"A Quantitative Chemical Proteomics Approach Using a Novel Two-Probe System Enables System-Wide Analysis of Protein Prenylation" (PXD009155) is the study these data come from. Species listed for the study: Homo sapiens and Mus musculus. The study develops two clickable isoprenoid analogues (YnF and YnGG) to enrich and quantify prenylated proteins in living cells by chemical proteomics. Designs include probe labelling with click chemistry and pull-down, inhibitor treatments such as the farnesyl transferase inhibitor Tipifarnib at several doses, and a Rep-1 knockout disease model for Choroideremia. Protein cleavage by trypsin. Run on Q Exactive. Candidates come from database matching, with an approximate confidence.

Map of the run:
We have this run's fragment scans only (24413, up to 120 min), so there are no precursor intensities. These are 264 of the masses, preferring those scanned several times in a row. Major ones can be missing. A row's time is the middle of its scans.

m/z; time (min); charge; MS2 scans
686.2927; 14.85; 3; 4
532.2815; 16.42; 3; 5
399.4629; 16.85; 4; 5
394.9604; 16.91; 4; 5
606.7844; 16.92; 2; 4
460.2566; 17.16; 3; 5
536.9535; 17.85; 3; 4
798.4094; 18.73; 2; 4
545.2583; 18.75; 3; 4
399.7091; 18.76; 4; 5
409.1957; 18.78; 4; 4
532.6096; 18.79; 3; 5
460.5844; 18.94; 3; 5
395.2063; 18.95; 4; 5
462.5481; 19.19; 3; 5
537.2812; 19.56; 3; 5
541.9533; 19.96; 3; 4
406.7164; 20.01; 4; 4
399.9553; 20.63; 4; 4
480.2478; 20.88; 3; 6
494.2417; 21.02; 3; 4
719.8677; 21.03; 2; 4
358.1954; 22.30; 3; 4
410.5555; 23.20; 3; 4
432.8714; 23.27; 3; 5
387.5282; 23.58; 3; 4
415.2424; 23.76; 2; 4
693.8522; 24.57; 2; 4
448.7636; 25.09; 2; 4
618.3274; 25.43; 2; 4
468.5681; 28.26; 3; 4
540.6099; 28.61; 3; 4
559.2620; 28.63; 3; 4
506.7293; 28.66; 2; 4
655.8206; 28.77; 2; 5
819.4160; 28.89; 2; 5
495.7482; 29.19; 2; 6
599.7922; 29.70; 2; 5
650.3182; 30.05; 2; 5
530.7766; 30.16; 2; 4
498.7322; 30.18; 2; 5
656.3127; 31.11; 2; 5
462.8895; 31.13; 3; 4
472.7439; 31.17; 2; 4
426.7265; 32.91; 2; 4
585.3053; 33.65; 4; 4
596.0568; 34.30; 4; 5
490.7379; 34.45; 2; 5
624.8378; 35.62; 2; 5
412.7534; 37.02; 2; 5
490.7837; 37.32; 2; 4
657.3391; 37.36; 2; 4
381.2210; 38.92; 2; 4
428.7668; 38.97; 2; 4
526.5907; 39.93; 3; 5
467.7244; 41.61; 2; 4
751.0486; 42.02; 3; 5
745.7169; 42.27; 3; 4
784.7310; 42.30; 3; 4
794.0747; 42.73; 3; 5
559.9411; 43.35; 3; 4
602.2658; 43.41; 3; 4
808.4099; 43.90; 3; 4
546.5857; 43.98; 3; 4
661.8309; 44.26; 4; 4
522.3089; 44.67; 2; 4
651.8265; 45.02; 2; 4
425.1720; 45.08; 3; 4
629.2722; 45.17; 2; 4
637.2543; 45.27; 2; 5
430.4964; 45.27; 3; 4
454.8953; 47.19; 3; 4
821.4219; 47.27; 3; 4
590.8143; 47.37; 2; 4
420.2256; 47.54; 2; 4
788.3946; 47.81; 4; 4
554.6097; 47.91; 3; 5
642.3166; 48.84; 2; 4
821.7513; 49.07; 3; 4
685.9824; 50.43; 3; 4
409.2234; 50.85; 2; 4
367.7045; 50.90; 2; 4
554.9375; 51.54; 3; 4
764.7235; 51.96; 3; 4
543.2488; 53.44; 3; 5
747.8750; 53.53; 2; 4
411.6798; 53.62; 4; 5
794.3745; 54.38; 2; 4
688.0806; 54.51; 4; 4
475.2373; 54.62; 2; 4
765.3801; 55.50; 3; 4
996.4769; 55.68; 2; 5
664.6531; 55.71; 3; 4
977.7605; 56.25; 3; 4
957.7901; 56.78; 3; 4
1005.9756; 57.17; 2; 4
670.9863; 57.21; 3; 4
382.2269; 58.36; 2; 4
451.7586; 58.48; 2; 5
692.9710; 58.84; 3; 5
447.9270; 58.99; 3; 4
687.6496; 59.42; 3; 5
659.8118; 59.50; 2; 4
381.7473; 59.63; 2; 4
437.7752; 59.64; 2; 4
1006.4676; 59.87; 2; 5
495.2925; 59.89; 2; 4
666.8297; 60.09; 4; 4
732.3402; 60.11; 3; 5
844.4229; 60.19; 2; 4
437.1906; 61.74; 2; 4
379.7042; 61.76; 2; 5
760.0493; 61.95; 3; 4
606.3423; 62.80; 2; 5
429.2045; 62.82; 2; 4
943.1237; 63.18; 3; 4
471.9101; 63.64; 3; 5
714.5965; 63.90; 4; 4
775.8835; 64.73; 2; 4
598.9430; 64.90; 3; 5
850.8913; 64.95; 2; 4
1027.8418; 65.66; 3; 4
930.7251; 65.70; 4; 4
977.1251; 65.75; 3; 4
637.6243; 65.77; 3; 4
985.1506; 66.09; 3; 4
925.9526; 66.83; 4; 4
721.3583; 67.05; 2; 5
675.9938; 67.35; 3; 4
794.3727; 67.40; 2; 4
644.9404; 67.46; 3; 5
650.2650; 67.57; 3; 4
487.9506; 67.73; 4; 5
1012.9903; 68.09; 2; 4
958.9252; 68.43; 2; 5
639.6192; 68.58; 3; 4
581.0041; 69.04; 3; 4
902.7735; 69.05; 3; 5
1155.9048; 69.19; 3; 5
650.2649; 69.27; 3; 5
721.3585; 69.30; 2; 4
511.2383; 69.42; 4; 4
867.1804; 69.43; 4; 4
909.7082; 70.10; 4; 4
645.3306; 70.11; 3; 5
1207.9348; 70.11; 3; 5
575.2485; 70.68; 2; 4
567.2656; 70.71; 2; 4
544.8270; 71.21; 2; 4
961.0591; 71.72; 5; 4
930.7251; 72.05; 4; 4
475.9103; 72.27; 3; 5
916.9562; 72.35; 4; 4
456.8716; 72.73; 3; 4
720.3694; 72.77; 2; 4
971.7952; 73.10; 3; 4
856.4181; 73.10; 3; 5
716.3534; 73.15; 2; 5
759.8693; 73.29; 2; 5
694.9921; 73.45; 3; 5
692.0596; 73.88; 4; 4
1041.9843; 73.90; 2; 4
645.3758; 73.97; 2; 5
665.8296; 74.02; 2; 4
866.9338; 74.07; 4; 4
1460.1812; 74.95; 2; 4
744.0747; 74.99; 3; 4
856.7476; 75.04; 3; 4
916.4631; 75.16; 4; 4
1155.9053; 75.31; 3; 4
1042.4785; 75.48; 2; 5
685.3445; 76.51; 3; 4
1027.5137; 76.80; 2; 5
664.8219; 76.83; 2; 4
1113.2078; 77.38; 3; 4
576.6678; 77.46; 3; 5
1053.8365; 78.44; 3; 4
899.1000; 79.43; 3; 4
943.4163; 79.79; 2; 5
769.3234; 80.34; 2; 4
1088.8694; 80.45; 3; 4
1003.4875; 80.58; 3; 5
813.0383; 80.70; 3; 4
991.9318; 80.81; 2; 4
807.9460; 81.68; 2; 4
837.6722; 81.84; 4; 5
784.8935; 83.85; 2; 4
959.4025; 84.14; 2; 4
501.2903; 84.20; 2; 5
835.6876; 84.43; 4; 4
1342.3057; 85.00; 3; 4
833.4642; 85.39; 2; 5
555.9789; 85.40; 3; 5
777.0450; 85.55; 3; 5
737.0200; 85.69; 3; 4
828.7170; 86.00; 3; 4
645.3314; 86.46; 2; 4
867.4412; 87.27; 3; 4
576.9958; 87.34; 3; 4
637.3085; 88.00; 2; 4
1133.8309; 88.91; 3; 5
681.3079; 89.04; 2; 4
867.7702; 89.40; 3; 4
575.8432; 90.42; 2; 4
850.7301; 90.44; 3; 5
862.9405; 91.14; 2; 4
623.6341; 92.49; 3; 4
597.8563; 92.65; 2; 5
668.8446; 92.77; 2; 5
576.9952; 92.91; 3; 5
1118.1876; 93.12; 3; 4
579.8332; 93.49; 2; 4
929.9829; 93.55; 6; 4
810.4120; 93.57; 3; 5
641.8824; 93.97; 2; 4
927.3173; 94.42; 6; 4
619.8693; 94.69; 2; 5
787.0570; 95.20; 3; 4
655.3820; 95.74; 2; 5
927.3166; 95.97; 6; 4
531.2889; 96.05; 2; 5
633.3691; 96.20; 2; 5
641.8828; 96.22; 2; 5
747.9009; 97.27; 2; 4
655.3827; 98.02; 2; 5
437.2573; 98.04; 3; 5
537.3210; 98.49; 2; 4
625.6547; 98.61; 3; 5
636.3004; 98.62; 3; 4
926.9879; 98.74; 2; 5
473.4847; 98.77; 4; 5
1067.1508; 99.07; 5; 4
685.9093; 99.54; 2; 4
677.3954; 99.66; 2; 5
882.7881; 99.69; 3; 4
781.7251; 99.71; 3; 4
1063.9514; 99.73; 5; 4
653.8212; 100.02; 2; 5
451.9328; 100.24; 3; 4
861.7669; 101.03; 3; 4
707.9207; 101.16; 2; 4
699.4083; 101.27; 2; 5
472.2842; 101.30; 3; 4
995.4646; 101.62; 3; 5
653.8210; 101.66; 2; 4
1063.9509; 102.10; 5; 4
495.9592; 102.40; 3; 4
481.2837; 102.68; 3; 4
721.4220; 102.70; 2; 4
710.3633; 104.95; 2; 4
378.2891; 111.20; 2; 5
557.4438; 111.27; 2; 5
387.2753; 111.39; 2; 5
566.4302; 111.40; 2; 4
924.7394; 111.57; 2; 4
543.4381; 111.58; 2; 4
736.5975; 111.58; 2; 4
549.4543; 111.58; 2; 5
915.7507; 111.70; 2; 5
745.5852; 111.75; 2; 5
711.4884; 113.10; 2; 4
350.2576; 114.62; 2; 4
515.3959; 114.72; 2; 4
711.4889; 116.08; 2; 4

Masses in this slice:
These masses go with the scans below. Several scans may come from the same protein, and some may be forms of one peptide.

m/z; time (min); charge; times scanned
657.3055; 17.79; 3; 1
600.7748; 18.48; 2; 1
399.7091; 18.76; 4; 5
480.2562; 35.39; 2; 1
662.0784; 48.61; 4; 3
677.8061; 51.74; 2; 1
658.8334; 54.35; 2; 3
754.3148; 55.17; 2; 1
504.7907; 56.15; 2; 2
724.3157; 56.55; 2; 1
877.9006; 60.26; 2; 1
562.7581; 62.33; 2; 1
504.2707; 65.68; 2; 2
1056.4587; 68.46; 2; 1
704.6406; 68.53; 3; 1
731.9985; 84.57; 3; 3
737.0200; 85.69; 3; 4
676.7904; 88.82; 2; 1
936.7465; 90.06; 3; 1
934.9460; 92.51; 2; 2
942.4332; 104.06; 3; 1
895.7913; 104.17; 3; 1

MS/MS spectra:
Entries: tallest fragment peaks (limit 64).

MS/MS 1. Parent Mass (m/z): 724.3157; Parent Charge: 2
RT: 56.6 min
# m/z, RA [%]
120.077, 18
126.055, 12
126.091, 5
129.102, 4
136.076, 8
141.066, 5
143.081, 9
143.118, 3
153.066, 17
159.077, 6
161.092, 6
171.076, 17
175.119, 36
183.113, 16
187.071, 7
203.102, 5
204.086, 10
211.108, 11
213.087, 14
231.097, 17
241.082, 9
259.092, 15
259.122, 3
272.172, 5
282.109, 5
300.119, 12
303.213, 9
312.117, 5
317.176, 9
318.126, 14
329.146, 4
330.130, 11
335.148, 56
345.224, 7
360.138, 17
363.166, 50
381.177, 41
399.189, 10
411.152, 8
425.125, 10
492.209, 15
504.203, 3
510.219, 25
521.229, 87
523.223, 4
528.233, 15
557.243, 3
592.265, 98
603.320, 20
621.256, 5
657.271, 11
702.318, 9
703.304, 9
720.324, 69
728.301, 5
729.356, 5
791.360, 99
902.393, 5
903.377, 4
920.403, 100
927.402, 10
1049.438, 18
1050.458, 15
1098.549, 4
Assigned peaks: {"175.12": "y1", "335.15": "y2", "521.23": "y3", "592.27": "y4", "720.32": "y5", "791.36": "y6", "920.40": "y7", "1049.44": "y8", "211.11": "b2", "399.19": "b4", "528.23": "b5", "657.27": "b6", "728.30": "b7", "927.40": "b9", "318.13": "y2-NH3", "504.20": "y3-NH3", "703.30": "y5-NH3", "902.39": "y7-H2O", "903.38": "y7-NH3", "381.18": "b4-H2O", "510.22": "b5-H2O", "183.11": "a2", "203.10": "int. TE-CO", "213.09": "int. TE-H2O", "231.10": "int. TE", "241.08": "int. EE-H2O", "259.09": "int. EE", "312.12": "int. EEA-H2O", "329.15": "int. EAQ", "330.13": "int. EEA", "360.14": "int. TEE"}
Ranking:
* [Gln->pyro-Glu]-QVSTEEAQAWC[Carbamidomethyl]R: secure, 99%
Source protein: Ras-related protein Rab-9A (RAB9A, P51151)

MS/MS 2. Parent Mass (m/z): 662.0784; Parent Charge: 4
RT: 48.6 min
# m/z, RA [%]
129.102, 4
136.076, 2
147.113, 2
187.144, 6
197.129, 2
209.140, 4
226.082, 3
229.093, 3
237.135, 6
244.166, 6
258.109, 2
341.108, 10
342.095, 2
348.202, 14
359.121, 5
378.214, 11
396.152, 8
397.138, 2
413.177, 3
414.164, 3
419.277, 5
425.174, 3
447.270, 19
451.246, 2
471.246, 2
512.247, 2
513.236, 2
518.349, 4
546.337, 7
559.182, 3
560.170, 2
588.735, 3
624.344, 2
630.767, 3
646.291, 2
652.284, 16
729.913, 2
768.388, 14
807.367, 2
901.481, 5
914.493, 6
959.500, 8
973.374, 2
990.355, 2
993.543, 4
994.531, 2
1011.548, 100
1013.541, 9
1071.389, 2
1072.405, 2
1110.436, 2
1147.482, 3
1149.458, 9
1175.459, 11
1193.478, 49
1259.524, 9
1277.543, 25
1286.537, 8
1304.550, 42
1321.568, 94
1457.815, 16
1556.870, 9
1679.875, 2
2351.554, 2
Assigned peaks: {"147.11": "y1", "244.17": "y2", "914.49": "y8", "1011.55": "y9", "624.34": "y11^2", "1457.82": "y13", "1556.87": "y14", "359.12": "b3", "990.36": "b9", "129.10": "y1-H2O", "993.54": "y9-H2O", "994.53": "y9-NH3", "226.08": "b2-H2O", "341.11": "b3-H2O", "342.10": "b3-NH3", "559.18": "b5-H2O", "560.17": "b5-NH3", "348.20": "int. PIH", "414.16": "int. PSN[Deamidated]N", "447.27": "int. VPIH"}
Ranking:
* ENDMSPSN[Deamidated]NVVPIHVPPTTENKPK: uncertain, 45%
* ENDMSPSNN[Deamidated]VVPIHVPPTTENKPK: uncertain, 40%
Localization is not certain.
Source protein: Ras-related protein Rab-11A (RAB11A, P62491)

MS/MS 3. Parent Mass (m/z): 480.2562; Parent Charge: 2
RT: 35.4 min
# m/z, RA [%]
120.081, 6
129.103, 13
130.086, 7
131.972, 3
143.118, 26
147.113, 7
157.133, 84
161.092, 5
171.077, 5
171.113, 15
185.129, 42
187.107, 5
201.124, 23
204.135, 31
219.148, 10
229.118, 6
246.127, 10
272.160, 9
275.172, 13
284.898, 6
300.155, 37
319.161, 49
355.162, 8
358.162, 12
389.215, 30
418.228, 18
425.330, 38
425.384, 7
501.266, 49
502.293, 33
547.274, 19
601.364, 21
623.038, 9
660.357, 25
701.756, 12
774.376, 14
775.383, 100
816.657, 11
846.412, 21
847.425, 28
Assigned peaks: {"147.11": "y1", "204.14": "y2", "319.16": "y3", "418.23": "y4", "547.27": "y5", "660.36": "y6", "775.38": "y7", "846.41": "y8", "185.13": "b2", "300.16": "b3", "129.10": "y1-H2O", "130.09": "y1-NH3", "187.11": "y2-NH3", "157.13": "a2", "272.16": "a3", "201.12": "int. DI-CO", "229.12": "int. DI", "358.16": "int. DIE"}
Ranking:
* IADIEVDGK: secure, 99%
Source protein: Rho-related GTP-binding protein RhoC (RHOC, P08134)

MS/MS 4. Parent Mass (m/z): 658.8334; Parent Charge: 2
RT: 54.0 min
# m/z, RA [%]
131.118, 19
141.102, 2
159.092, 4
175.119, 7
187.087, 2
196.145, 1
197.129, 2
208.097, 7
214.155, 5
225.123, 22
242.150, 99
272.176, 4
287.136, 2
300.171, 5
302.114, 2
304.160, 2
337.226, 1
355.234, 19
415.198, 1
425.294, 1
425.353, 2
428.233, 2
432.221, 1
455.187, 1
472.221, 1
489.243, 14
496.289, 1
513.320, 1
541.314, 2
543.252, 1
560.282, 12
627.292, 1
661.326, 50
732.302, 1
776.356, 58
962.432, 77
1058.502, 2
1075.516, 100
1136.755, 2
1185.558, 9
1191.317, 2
Assigned peaks: {"175.12": "y1", "304.16": "y2", "432.22": "y3", "489.24": "y4", "560.28": "y5", "661.33": "y6", "776.36": "y7", "962.43": "y8", "1075.52": "y9", "242.15": "b2", "355.23": "b3", "541.31": "b4", "287.14": "y2-NH3", "415.20": "y3-NH3", "472.22": "y4-NH3", "543.25": "y5-NH3", "1058.50": "y9-NH3", "1185.56": "y10-H2O", "225.12": "b2-NH3", "337.23": "b3-H2O", "214.16": "a2", "513.32": "a4", "272.18": "int. IW-CO", "300.17": "int. IW", "302.11": "int. WD", "428.23": "int. QIW", "159.09": "imm W"}
Ranking:
* LQIWDTAGQER: uncertain, 40%
* LQLWDTAGQER: uncertain, 40%
* IQLWDTAGQER: outside chance, 15%
These differ only by I and L, which have the same mass.
Source protein: Ras-related protein Rab-1B (RAB1B, Q9H0U4) (or a close relative)

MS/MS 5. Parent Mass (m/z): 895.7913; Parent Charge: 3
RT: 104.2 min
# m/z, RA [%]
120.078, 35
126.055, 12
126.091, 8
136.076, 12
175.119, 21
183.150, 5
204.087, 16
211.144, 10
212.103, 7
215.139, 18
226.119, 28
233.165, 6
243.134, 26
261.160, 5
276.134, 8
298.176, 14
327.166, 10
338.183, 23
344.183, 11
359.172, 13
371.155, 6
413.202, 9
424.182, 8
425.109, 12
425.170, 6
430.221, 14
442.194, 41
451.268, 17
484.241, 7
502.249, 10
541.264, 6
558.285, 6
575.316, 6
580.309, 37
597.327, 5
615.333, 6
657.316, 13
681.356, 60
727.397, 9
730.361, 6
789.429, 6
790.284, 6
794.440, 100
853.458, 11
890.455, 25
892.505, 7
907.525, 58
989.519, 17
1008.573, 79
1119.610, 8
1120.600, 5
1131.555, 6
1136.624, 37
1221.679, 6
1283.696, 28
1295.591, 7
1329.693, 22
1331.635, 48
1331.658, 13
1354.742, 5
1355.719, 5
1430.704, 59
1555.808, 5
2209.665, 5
Assigned peaks: {"175.12": "y1", "338.18": "y2", "451.27": "y3", "580.31": "y4", "681.36": "y5", "794.44": "y6", "907.53": "y7", "1008.57": "y8", "1136.62": "y9", "1283.70": "y10", "1354.74": "y11", "243.13": "b2", "344.18": "b3", "502.25": "b5", "615.33": "b6", "730.36": "b7", "1131.56": "b11", "1331.64": "b13", "1119.61": "y9-NH3", "413.20": "b4-H2O", "484.24": "b5-H2O", "597.33": "b6-H2O", "215.14": "a2", "276.13": "int. FQ", "120.08": "imm F", "136.08": "imm Y"}
Ranking:
* IETSALDSTNVEAAFQTILTEIYR: secure, 99%
Source protein: Ras-related protein Rab-11A (RAB11A, P62491)

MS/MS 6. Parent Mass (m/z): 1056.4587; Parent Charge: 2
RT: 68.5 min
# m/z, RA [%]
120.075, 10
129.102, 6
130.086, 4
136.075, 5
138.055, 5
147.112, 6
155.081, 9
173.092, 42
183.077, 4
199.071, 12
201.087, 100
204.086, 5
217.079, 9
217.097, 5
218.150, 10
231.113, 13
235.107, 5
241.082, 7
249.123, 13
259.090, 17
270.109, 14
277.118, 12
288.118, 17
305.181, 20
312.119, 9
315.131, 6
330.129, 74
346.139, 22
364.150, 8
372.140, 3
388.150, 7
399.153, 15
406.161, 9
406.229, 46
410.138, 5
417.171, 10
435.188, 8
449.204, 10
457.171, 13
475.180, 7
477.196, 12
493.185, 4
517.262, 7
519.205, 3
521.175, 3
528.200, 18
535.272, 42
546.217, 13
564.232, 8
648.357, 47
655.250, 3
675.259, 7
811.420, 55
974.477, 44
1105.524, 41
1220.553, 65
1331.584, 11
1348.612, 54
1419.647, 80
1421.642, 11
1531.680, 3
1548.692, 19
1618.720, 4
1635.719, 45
Assigned peaks: {"147.11": "y1", "218.15": "y2", "305.18": "y3", "406.23": "y4", "535.27": "y5", "648.36": "y6", "811.42": "y7", "974.48": "y8", "1105.52": "y9", "1220.55": "y10", "1348.61": "y11", "1419.65": "y12", "1548.69": "y13", "1635.72": "y14", "201.09": "b2", "330.13": "b3", "477.20": "b4", "564.23": "b5", "129.10": "y1-H2O", "130.09": "y1-NH3", "517.26": "y5-H2O", "1331.58": "y11-NH3", "183.08": "b2-H2O", "312.12": "b3-H2O", "546.22": "b5-H2O", "675.26": "b6-H2O", "173.09": "a2", "449.20": "a4", "217.10": "int. FS-H2O", "235.11": "int. FS", "241.08": "int. EE-H2O", "249.12": "int. EF-CO", "259.09": "int. EE", "270.11": "int. SEA-H2O", "277.12": "int. EF", "288.12": "int. SEA", "315.13": "int. AQD", "346.14": "int. EFS-H2O", "364.15": "int. EFS", "388.15": "int. EEF-H2O", "406.16": "int. EEF", "410.14": "int. DMY", "435.19": "int. FSEA", "136.08": "imm Y"}
Ranking:
* AEEFSEAQDMYYLETSAK: secure, 99%
Source protein: Ras-related protein Rab-30 (RAB30, Q15771)

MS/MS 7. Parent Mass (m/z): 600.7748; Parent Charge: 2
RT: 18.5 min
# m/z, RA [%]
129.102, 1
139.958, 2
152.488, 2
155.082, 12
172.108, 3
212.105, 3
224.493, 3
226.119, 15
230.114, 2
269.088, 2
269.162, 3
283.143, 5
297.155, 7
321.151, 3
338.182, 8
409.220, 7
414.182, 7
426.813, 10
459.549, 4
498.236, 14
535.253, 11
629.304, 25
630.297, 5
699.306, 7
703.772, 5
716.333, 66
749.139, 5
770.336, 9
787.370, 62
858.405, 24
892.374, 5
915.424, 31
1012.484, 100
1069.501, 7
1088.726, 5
Assigned peaks: {"230.11": "y2", "629.30": "y6", "716.33": "y7", "787.37": "y8", "858.41": "y9", "915.42": "y10", "1012.48": "y11", "1069.50": "y12", "535.25": "y12^2", "414.18": "b5", "212.11": "y2-H2O", "498.24": "y4-NH3", "699.31": "y7-NH3", "770.34": "y8-NH3", "155.08": "int. GP", "226.12": "int. PGA", "283.14": "int. GPGA", "297.16": "int. PGAA"}
Ranking:
* MGPGAASGGERPN: secure, 99%
Source protein: Ras-related protein Rab-1B (RAB1B, Q9H0U4) (or a close relative)

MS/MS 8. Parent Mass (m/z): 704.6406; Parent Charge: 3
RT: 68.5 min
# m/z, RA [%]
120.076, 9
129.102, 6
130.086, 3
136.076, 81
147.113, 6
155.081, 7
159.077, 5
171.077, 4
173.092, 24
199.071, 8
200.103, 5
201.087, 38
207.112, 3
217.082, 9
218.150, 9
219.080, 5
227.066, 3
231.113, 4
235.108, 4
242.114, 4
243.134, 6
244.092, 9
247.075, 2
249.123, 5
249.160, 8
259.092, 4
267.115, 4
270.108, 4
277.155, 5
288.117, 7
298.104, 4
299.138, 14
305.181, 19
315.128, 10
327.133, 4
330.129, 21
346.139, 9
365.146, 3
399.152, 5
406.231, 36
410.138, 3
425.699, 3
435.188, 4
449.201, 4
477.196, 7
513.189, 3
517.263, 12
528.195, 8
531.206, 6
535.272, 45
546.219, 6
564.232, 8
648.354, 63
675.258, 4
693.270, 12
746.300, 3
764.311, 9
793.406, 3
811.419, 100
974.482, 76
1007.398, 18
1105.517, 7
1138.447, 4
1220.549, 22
The same neutral mass as scan 6, at another charge and at about the same time. Recurring here: scan 6's y3, y4, y5, y6, y7, y8, y9 and y10.
Assigned peaks: {"147.11": "y1", "218.15": "y2", "305.18": "y3", "406.23": "y4", "535.27": "y5", "648.35": "y6", "811.42": "y7", "974.48": "y8", "1105.52": "y9", "1220.55": "y10", "201.09": "b2", "330.13": "b3", "477.20": "b4", "564.23": "b5", "693.27": "b6", "764.31": "b7", "1007.40": "b9", "1138.45": "b10", "129.10": "y1-H2O", "130.09": "y1-NH3", "517.26": "y5-H2O", "793.41": "y7-H2O", "546.22": "b5-H2O", "675.26": "b6-H2O", "746.30": "b7-H2O", "173.09": "a2", "449.20": "a4", "159.08": "int. SA", "199.07": "int. SE-H2O", "200.10": "int. AQ", "207.11": "int. FS-CO", "217.08": "int. SE", "219.08": "int. DM-CO", "235.11": "int. FS", "243.13": "int. LE", "244.09": "int. QD", "247.08": "int. DM", "249.16": "int. YL-CO", "259.09": "int. EE", "270.11": "int. SEA-H2O", "277.16": "int. YL", "288.12": "int. SEA", "299.14": "int. YY-CO", "315.13": "int. AQD", "327.13": "int. YY", "410.14": "int. DMY", "435.19": "int. FSEA", "136.08": "imm Y"}
Ranking:
* AEEFSEAQDMYYLETSAK: secure, 99%
Source protein: Ras-related protein Rab-30 (RAB30, Q15771)

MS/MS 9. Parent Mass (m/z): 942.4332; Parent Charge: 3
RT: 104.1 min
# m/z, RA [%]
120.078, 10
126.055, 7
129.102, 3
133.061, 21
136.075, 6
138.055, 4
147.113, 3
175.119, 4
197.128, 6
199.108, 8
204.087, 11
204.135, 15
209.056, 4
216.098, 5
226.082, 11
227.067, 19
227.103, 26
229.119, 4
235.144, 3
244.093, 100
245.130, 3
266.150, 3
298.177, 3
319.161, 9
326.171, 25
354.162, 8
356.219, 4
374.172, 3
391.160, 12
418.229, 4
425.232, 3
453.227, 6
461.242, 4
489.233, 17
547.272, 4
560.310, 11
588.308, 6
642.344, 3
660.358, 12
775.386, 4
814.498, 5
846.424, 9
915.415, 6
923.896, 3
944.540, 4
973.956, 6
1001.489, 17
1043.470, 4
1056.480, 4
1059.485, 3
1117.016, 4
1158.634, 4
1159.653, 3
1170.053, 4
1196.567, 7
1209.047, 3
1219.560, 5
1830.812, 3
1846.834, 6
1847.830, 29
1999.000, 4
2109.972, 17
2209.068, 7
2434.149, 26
Compared with scan 3, this peptide measures about 1865.78 Da heavier. The peaks in common include scan 3's y1, y2, y3, y4, y5, y6, y7 and y8.
Assigned peaks: {"147.11": "y1", "204.14": "y2", "319.16": "y3", "418.23": "y4", "547.27": "y5", "660.36": "y6", "775.39": "y7", "846.42": "y8", "1847.83": "y16", "973.96": "y17^2", "2109.97": "y18", "244.09": "b2", "391.16": "b3", "129.10": "y1-H2O", "642.34": "y6-H2O", "1830.81": "y16-NH3", "915.42": "y16-H2O^2", "226.08": "b2-H2O", "227.07": "b2-NH3", "216.10": "a2", "197.13": "int. VP", "199.11": "int. PT", "227.10": "int. PE", "229.12": "int. EV", "245.13": "int. FP", "298.18": "int. VPT", "326.17": "int. PEV", "374.17": "int. FPE", "461.24": "int. YVPT", "489.23": "int. PEVY", "136.08": "imm Y"}
Ranking:
* DQFPEVYVPTVFENYIADIEVDGK and a calcium ion in place of two protons (+37.947 Da), position not fixed by the fragments: probable, 90%
Source protein: Rho-related GTP-binding protein RhoC (RHOC, P08134)

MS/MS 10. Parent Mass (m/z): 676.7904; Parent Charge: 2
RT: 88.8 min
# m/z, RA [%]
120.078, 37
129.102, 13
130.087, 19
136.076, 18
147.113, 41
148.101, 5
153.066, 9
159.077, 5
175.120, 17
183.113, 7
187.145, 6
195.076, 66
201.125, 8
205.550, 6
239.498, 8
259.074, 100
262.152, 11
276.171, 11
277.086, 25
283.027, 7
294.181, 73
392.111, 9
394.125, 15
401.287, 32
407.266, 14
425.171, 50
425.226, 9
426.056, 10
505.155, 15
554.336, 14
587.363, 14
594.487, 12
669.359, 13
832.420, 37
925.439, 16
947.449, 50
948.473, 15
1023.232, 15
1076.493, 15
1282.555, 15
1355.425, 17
Assigned peaks: {"147.11": "y1", "294.18": "y2", "407.27": "y3", "554.34": "y4", "669.36": "y5", "832.42": "y6", "947.45": "y7", "1076.49": "y8", "277.09": "b2", "129.10": "y1-H2O", "130.09": "y1-NH3", "276.17": "y2-H2O", "259.07": "b2-H2O", "392.11": "int. M[Oxidation]ED", "394.13": "int. DYD", "120.08": "imm F", "136.08": "imm Y"}
Ranking:
* [Acetyl]-SM[Oxidation]EDYDFLFK: secure, 99%
Source protein: Ras-related protein Rab-30 (RAB30, Q15771)

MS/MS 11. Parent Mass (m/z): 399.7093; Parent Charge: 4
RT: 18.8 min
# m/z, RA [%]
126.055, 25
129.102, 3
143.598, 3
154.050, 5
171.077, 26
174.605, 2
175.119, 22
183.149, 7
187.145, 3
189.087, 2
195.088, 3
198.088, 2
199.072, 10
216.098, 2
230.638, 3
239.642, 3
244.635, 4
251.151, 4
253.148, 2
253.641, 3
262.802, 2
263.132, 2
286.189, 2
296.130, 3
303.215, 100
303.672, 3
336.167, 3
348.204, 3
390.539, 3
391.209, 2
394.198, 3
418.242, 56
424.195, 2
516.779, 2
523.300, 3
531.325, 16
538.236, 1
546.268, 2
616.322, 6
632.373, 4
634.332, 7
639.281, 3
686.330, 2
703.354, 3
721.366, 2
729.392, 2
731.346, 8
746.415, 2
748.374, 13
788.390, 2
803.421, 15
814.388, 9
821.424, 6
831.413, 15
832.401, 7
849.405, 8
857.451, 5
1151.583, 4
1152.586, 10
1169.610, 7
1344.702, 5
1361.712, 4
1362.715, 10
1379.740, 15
Assigned peaks: -
Ranking: no confident match

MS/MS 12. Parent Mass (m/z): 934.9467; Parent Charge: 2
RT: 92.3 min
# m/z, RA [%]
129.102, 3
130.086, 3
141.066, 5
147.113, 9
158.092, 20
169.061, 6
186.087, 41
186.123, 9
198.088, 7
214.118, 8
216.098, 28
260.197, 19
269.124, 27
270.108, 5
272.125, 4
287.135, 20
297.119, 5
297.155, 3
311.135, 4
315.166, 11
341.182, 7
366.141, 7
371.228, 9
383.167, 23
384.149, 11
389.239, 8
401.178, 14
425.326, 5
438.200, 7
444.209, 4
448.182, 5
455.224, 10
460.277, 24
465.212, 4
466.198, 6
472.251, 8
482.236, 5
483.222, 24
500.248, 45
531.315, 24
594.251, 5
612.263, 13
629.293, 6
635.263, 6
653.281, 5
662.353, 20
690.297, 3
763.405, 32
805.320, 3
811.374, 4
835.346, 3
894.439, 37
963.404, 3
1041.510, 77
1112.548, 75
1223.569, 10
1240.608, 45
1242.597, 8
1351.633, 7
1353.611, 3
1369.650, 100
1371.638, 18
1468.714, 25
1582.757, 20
Assigned peaks: {"147.11": "y1", "260.20": "y2", "389.24": "y3", "460.28": "y4", "531.32": "y5", "662.35": "y6", "763.41": "y7", "894.44": "y8", "1041.51": "y9", "1112.55": "y10", "1240.61": "y11", "1369.65": "y12", "1468.71": "y13", "1582.76": "y14", "186.09": "b2", "287.14": "b3", "401.18": "b4", "500.25": "b5", "629.29": "b6", "129.10": "y1-H2O", "130.09": "y1-NH3", "371.23": "y3-H2O", "1223.57": "y11-NH3", "1351.63": "y12-H2O", "169.06": "b2-NH3", "269.12": "b3-H2O", "270.11": "b3-NH3", "383.17": "b4-H2O", "384.15": "b4-NH3", "482.24": "b5-H2O", "483.22": "b5-NH3", "612.26": "b6-NH3", "158.09": "a2", "472.25": "a5", "186.12": "int. NV-CO", "198.09": "int. TN-H2O", "214.12": "int. NV", "216.10": "int. TN", "272.13": "int. AAE", "297.16": "int. TNV-H2O", "315.17": "int. TNV", "444.21": "int. TNVE"}
Ranking:
* NATNVEQAFMTMAAEIK: secure, 99%
Source protein: Ras-related protein Rab-1B (RAB1B, Q9H0U4) (or a close relative)

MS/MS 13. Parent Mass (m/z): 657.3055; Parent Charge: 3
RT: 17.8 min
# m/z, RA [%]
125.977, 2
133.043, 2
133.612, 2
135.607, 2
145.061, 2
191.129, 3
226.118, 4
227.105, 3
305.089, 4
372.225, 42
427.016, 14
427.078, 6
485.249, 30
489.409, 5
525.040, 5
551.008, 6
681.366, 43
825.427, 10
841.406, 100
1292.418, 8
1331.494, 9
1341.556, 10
Assigned peaks: {"372.23": "y3", "841.41": "y7", "485.25": "b4", "681.37": "b6", "825.43": "b8", "145.06": "int. SG", "226.12": "int. PQ", "227.11": "int. EP", "305.09": "int. SGC[Carbamidomethyl]", "133.04": "imm C(cam)"}
Ranking:
* RAQEPVSGC[Carbamidomethyl]GSPEQDPQK: probable, 90%
Source protein: Scavenger receptor class F member 1 (SCARF1, Q14162)

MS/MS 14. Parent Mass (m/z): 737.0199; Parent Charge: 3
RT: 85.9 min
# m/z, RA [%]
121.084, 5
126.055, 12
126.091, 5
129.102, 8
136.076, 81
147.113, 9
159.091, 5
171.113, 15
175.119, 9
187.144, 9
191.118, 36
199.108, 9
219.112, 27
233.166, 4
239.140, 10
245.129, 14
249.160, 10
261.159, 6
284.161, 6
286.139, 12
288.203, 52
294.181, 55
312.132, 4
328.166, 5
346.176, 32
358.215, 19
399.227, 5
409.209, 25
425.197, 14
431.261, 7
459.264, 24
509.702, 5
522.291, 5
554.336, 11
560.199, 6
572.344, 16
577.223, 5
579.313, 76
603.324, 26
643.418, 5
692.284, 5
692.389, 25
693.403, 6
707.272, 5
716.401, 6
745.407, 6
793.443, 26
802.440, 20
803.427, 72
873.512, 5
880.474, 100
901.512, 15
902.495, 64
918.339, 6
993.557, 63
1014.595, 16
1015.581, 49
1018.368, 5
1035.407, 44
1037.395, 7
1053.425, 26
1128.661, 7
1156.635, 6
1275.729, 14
Assigned peaks: {"147.11": "y1", "294.18": "y2", "409.21": "y3", "522.29": "y4", "579.31": "y5", "692.39": "y6", "793.44": "y7", "880.47": "y8", "993.56": "y9", "219.11": "b2", "577.22": "b5", "1053.43": "b9", "129.10": "y1-H2O", "560.20": "b5-NH3", "707.27": "b6-NH3", "1035.41": "b9-H2O", "191.12": "a2", "171.11": "int. IG", "286.14": "int. GID", "136.08": "imm Y"}
Ranking:
* FAEDNFNNTYISTIGIDFK: secure, 99%
Source protein: Ras-related protein Rab-13 (RAB13, P51153)

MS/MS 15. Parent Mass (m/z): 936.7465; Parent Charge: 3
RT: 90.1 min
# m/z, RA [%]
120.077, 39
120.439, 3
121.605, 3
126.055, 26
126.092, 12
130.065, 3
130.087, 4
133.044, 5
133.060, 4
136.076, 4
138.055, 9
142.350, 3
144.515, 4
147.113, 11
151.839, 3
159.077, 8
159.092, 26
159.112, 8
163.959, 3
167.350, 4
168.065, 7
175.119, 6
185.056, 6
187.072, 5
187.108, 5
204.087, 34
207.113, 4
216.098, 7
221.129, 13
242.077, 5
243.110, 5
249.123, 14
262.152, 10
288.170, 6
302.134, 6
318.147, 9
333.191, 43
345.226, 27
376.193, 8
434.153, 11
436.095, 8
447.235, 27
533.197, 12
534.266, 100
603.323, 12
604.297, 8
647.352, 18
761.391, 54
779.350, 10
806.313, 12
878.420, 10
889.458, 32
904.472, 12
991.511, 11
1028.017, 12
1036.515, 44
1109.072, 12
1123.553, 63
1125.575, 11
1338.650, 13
Assigned peaks: {"147.11": "y1", "333.19": "y2", "447.24": "y3", "534.27": "y4", "647.35": "y5", "761.39": "y6", "889.46": "y7", "1036.52": "y8", "1123.55": "y9", "1338.65": "y11", "806.31": "b7", "130.09": "y1-NH3", "242.08": "b3-H2O", "159.11": "int. SV-CO", "187.11": "int. SV", "216.10": "int. SQ", "221.13": "int. TF-CO", "243.11": "int. QN", "249.12": "int. TF", "302.13": "int. SVD", "434.15": "int. C[Carbamidomethyl]C[Carbamidomethyl]L", "436.10": "int. DC[Carbamidomethyl]C[Carbamidomethyl]", "133.04": "imm C(cam)", "159.09": "imm W"}
Ranking:
* GSDC[Carbamidomethyl]C[Carbamidomethyl]LLTFSVDDSQSFQNLSNWK: probable, 90%
Source protein: Ras-related protein Rab-9A (RAB9A, P51151)

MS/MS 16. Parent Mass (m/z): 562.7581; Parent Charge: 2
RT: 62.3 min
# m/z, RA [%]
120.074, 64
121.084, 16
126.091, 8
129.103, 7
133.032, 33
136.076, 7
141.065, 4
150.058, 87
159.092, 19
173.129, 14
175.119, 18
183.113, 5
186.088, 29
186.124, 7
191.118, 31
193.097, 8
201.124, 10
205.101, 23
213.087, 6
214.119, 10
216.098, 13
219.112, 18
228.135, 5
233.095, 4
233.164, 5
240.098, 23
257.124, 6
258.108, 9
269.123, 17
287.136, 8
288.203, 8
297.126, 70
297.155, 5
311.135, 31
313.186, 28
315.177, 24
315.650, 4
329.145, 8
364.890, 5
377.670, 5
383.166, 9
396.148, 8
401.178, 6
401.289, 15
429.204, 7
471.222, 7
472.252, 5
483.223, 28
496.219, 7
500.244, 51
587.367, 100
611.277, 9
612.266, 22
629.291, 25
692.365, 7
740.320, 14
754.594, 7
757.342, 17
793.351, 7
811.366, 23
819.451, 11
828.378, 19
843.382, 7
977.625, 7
Relative to scan 12, this peptide measures about 744.38 Da lighter. Recurring here: scan 12's b2, b3, b4, b5 and b6. Moved by the same mass: that scan's y8 to 150.06 (y1 here), y9 to 297.13 (y2 here), y11 to 496.22 (y4 here).
Assigned peaks: {"150.06": "y1", "297.13": "y2", "496.22": "y4", "186.09": "b2", "287.14": "b3", "401.18": "b4", "500.24": "b5", "629.29": "b6", "757.34": "b7", "828.38": "b8", "269.12": "b3-H2O", "383.17": "b4-H2O", "483.22": "b5-NH3", "611.28": "b6-H2O", "612.27": "b6-NH3", "740.32": "b7-NH3", "811.37": "b8-NH3", "472.25": "a5", "311.14": "int. EQA-H2O", "329.15": "int. EQA", "471.22": "int. NVEQ"}
Ranking:
* NATNVEQAFM: secure, 99%
Source protein: Ras-related protein Rab-1B (RAB1B, Q9H0U4) (or a close relative)

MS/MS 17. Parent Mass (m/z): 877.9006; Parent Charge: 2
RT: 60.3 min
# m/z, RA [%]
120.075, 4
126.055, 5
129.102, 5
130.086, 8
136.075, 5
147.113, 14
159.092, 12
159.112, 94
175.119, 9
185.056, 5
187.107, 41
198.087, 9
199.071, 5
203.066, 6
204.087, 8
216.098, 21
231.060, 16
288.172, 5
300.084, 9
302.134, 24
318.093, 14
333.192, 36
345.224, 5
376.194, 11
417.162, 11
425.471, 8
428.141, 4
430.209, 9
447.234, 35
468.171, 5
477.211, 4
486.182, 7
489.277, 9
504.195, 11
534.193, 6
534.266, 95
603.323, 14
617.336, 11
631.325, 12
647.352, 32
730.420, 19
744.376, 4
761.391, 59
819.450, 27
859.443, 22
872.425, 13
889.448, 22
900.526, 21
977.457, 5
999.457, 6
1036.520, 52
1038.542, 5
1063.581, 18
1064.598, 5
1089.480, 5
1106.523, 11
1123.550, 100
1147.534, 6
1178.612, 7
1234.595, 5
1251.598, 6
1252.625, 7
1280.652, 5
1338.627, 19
Against scan 15, this peptide measures about 1053.43 Da lighter. Shared peaks include scan 15's y2, y3, y4, y5, y6, y7, y8 and y9.
Assigned peaks: {"147.11": "y1", "333.19": "y2", "447.23": "y3", "534.27": "y4", "647.35": "y5", "761.39": "y6", "889.45": "y7", "1036.52": "y8", "1123.55": "y9", "1251.60": "y10", "187.11": "b2", "302.13": "b3", "417.16": "b4", "504.20": "b5", "129.10": "y1-H2O", "130.09": "y1-NH3", "430.21": "y3-NH3", "872.43": "y7-NH3", "1106.52": "y9-NH3", "486.18": "b5-H2O", "159.11": "a2", "185.06": "int. DS-H2O", "198.09": "int. SQ-H2O", "203.07": "int. DS", "216.10": "int. SQ", "231.06": "int. DD", "300.08": "int. DDS-H2O", "318.09": "int. DDS", "477.21": "int. SFQN", "159.09": "imm W"}
Ranking:
* SVDDSQSFQNLSNWK: secure, 99%
Source protein: Ras-related protein Rab-9A (RAB9A, P51151)

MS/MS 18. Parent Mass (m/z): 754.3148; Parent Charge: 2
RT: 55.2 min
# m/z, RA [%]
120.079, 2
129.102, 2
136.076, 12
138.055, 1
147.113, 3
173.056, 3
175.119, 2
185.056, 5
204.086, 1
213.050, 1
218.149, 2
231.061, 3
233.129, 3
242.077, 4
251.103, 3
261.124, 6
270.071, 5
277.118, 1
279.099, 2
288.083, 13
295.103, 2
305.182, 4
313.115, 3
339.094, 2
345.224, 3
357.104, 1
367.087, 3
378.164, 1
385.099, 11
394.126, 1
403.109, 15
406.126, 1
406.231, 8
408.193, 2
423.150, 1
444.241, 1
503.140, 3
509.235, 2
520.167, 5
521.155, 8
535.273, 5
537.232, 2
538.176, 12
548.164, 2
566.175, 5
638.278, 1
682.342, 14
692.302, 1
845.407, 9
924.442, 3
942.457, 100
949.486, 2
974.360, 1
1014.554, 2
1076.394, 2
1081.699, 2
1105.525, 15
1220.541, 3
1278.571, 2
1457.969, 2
Assigned peaks: {"147.11": "y1", "218.15": "y2", "305.18": "y3", "406.23": "y4", "535.27": "y5", "682.34": "y6", "845.41": "y7", "942.46": "y8", "1105.53": "y9", "1220.54": "y10", "231.06": "b2", "288.08": "b3", "403.11": "b4", "566.18": "b5", "129.10": "y1-H2O", "924.44": "y8-H2O", "213.05": "b2-H2O", "270.07": "b3-H2O", "385.10": "b4-H2O", "548.16": "b5-H2O", "538.18": "a5", "173.06": "int. N[Deamidated]G", "233.13": "int. YP-CO", "251.10": "int. DY-CO", "261.12": "int. YP", "277.12": "int. FE", "279.10": "int. DY", "378.16": "int. FET", "408.19": "int. PYF", "537.23": "int. PYFE", "638.28": "int. PYFET", "120.08": "imm F", "136.08": "imm Y"}
Ranking:
* DN[Deamidated]GDYPYFETSAK: secure, 98%
Source protein: Ras-related protein Rab-9A (RAB9A, P51151)

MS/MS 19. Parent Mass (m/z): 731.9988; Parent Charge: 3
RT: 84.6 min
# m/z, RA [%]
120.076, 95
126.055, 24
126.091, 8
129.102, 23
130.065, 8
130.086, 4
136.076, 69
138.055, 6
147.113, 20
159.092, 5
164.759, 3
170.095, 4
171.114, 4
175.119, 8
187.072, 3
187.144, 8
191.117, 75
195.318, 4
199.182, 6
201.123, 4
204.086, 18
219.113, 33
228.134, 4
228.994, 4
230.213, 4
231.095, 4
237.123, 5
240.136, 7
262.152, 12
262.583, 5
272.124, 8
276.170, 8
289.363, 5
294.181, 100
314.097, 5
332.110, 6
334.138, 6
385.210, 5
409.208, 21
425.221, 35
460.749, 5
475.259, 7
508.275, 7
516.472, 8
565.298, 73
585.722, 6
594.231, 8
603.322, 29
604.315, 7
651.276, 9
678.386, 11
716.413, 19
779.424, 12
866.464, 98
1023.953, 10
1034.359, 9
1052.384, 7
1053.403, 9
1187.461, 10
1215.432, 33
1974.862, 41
Assigned peaks: {"147.11": "y1", "294.18": "y2", "409.21": "y3", "508.28": "y4", "565.30": "y5", "678.39": "y6", "779.42": "y7", "866.46": "y8", "1023.95": "y18^2", "219.11": "b2", "334.14": "b3", "1052.38": "b9", "1215.43": "b10", "129.10": "y1-H2O", "130.09": "y1-NH3", "276.17": "y2-H2O", "425.22": "y8-NH3^2", "1034.36": "b9-H2O", "191.12": "a2", "171.11": "int. IG", "187.07": "int. AD", "201.12": "int. IS", "272.12": "int. GVD", "385.21": "int. IGVD", "136.08": "imm Y"}
Ranking:
* FADDTYTESYISTIGVDFK with a sodium ion in place of a proton (+21.982 Da) (unlocalised): probable, 90%
Source protein: Ras-related protein Rab-1B (RAB1B, Q9H0U4) (or a close relative)

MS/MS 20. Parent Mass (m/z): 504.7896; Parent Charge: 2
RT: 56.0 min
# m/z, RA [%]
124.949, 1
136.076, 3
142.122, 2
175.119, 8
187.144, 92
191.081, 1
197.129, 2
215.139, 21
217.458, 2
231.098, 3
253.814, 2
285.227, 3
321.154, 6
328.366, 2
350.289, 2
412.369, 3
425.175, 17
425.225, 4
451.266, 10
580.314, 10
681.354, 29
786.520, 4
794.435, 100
Relative to scan 5, the neutral mass is about 1676.79 Da lighter. Shared peaks include that scan's y1, y3, y4, y5 and y6.
Assigned peaks: {"175.12": "y1", "451.27": "y3", "580.31": "y4", "681.35": "y5", "794.44": "y6", "215.14": "b2", "321.15": "y2-NH3", "197.13": "b2-H2O", "187.14": "a2", "231.10": "int. TE", "136.08": "imm Y"}
Ranking:
* TILTEIYR: secure, 99%
Source protein: Ras-related protein Rab-11A (RAB11A, P62491)

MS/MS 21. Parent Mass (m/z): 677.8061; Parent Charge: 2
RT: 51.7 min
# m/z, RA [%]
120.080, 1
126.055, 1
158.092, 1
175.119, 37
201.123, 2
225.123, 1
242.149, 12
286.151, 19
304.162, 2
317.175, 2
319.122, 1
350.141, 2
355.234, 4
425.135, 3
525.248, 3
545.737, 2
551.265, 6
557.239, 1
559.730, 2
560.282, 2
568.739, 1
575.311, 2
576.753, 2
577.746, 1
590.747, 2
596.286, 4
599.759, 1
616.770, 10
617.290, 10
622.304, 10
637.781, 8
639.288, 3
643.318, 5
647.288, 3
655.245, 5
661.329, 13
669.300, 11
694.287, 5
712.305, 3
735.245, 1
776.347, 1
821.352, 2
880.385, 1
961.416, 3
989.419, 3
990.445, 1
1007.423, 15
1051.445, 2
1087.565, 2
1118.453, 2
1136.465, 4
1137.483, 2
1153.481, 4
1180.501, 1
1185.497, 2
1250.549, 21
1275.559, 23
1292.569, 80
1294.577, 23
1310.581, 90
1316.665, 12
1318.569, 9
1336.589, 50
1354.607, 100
Assigned peaks: {"175.12": "y1", "304.16": "y2", "560.28": "y5", "661.33": "y6", "557.24": "y9^2", "242.15": "b2", "355.23": "b3", "694.29": "b5", "1051.45": "b9", "1180.50": "b10", "158.09": "y1-NH3", "286.15": "y2-H2O", "643.32": "y6-H2O", "225.12": "b2-NH3", "669.30": "parent-NH3^2", "1354.61": "parent"}
Ranking:
* LQIWDTAGQER and a calcium ion in place of two protons (+37.947 Da), position not fixed by the fragments: favoured, 65%
* LQLWDTAGQER, carrying a calcium ion in place of two protons (+37.947 Da) at an undetermined site: outside chance, 20%
* IQLWDTAGQER with a calcium ion in place of two protons (+37.947 Da) (unlocalised): outside chance, 5%
These differ only by I and L, which have the same mass.
Source protein: Ras-related protein Rab-1B (RAB1B, Q9H0U4) (or a close relative)

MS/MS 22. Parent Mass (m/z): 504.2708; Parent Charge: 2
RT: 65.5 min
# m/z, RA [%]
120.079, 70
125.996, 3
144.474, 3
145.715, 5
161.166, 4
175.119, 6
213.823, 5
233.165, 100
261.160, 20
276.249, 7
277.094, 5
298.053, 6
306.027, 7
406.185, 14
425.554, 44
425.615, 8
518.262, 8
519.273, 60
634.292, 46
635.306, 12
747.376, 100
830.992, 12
Assigned peaks: {"175.12": "y1", "406.19": "y3", "519.27": "y4", "634.29": "y5", "747.38": "y6", "261.16": "b2", "233.17": "a2", "120.08": "imm F"}
Ranking:
* LFLDLAC[Carbamidomethyl]R: secure, 99%
Source protein: Ras-related protein Rab-30 (RAB30, Q15771)

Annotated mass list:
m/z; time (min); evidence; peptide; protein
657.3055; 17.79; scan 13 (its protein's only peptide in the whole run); RAQEPVSGC[Carbamidomethyl]GSPEQDPQK; SCARF1 (rests on one peptide)
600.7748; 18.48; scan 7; MGPGAASGGERPN; RAB1B (or a close relative)
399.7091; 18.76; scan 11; unknown; -
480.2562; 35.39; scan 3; IADIEVDGK; RHOC
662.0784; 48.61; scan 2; ENDMSPSN[Deamidated]NVVPIHVPPTTENKPK (site uncertain); RAB11A
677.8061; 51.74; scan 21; LQIWDTAGQER with a calcium ion in place of two protons (+37.947 Da) (unlocalised) (I or L uncertain); RAB1B (or a close relative)
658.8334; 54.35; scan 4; LQIWDTAGQER (I or L uncertain); RAB1B (or a close relative)
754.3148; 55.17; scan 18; DN[Deamidated]GDYPYFETSAK; RAB9A
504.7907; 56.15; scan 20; TILTEIYR; RAB11A
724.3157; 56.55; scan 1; [Gln->pyro-Glu]-QVSTEEAQAWC[Carbamidomethyl]R; RAB9A
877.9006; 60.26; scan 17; SVDDSQSFQNLSNWK; RAB9A
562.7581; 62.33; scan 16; NATNVEQAFM; RAB1B (or a close relative)
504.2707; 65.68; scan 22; LFLDLAC[Carbamidomethyl]R; RAB30
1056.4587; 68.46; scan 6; AEEFSEAQDMYYLETSAK; RAB30
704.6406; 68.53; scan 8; AEEFSEAQDMYYLETSAK; RAB30
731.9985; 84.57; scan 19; FADDTYTESYISTIGVDFK with a sodium ion in place of a proton (+21.982 Da); the site is not settled; RAB1B (or a close relative)
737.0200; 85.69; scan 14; FAEDNFNNTYISTIGIDFK; RAB13
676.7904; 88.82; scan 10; [Acetyl]-SM[Oxidation]EDYDFLFK; RAB30
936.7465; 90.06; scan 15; GSDC[Carbamidomethyl]C[Carbamidomethyl]LLTFSVDDSQSFQNLSNWK; RAB9A
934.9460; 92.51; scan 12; NATNVEQAFMTMAAEIK; RAB1B (or a close relative)
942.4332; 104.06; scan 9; DQFPEVYVPTVFENYIADIEVDGK with a calcium ion in place of two protons (+37.947 Da) (unlocalised); RHOC
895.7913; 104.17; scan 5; IETSALDSTNVEAAFQTILTEIYR; RAB11A

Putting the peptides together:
- Scans 1, 15, 17 and 18: 4 peptides of Ras-related protein Rab-9A (RAB9A, P51151). These scans cover residues 79-102 and 132-156 of its 201 residues.
- Scans 2, 5 and 20: 3 peptides of Ras-related protein Rab-11A (RAB11A, P62491). These scans cover residues 151-174 and 186-209 of its 216 residues.
- Scans 3 and 9: 2 peptides of Rho-related GTP-binding protein RhoC (RHOC, P08134). These scans cover residues 28-51 of its 193 residues.
- Scans 4, 7, 12, 16, 19 and 21: 5 peptides of Ras-related protein Rab-1B (RAB1B, Q9H0U4). These scans cover residues 28-46, 59-69, 154-170 and 173-185 of its 201 residues. Each could also come from a close relative.
- Scans 6, 8, 10 and 22: 3 peptides of Ras-related protein Rab-30 (RAB30, Q15771). These scans cover residues 2-11, 137-154 and 162-169 of its 203 residues.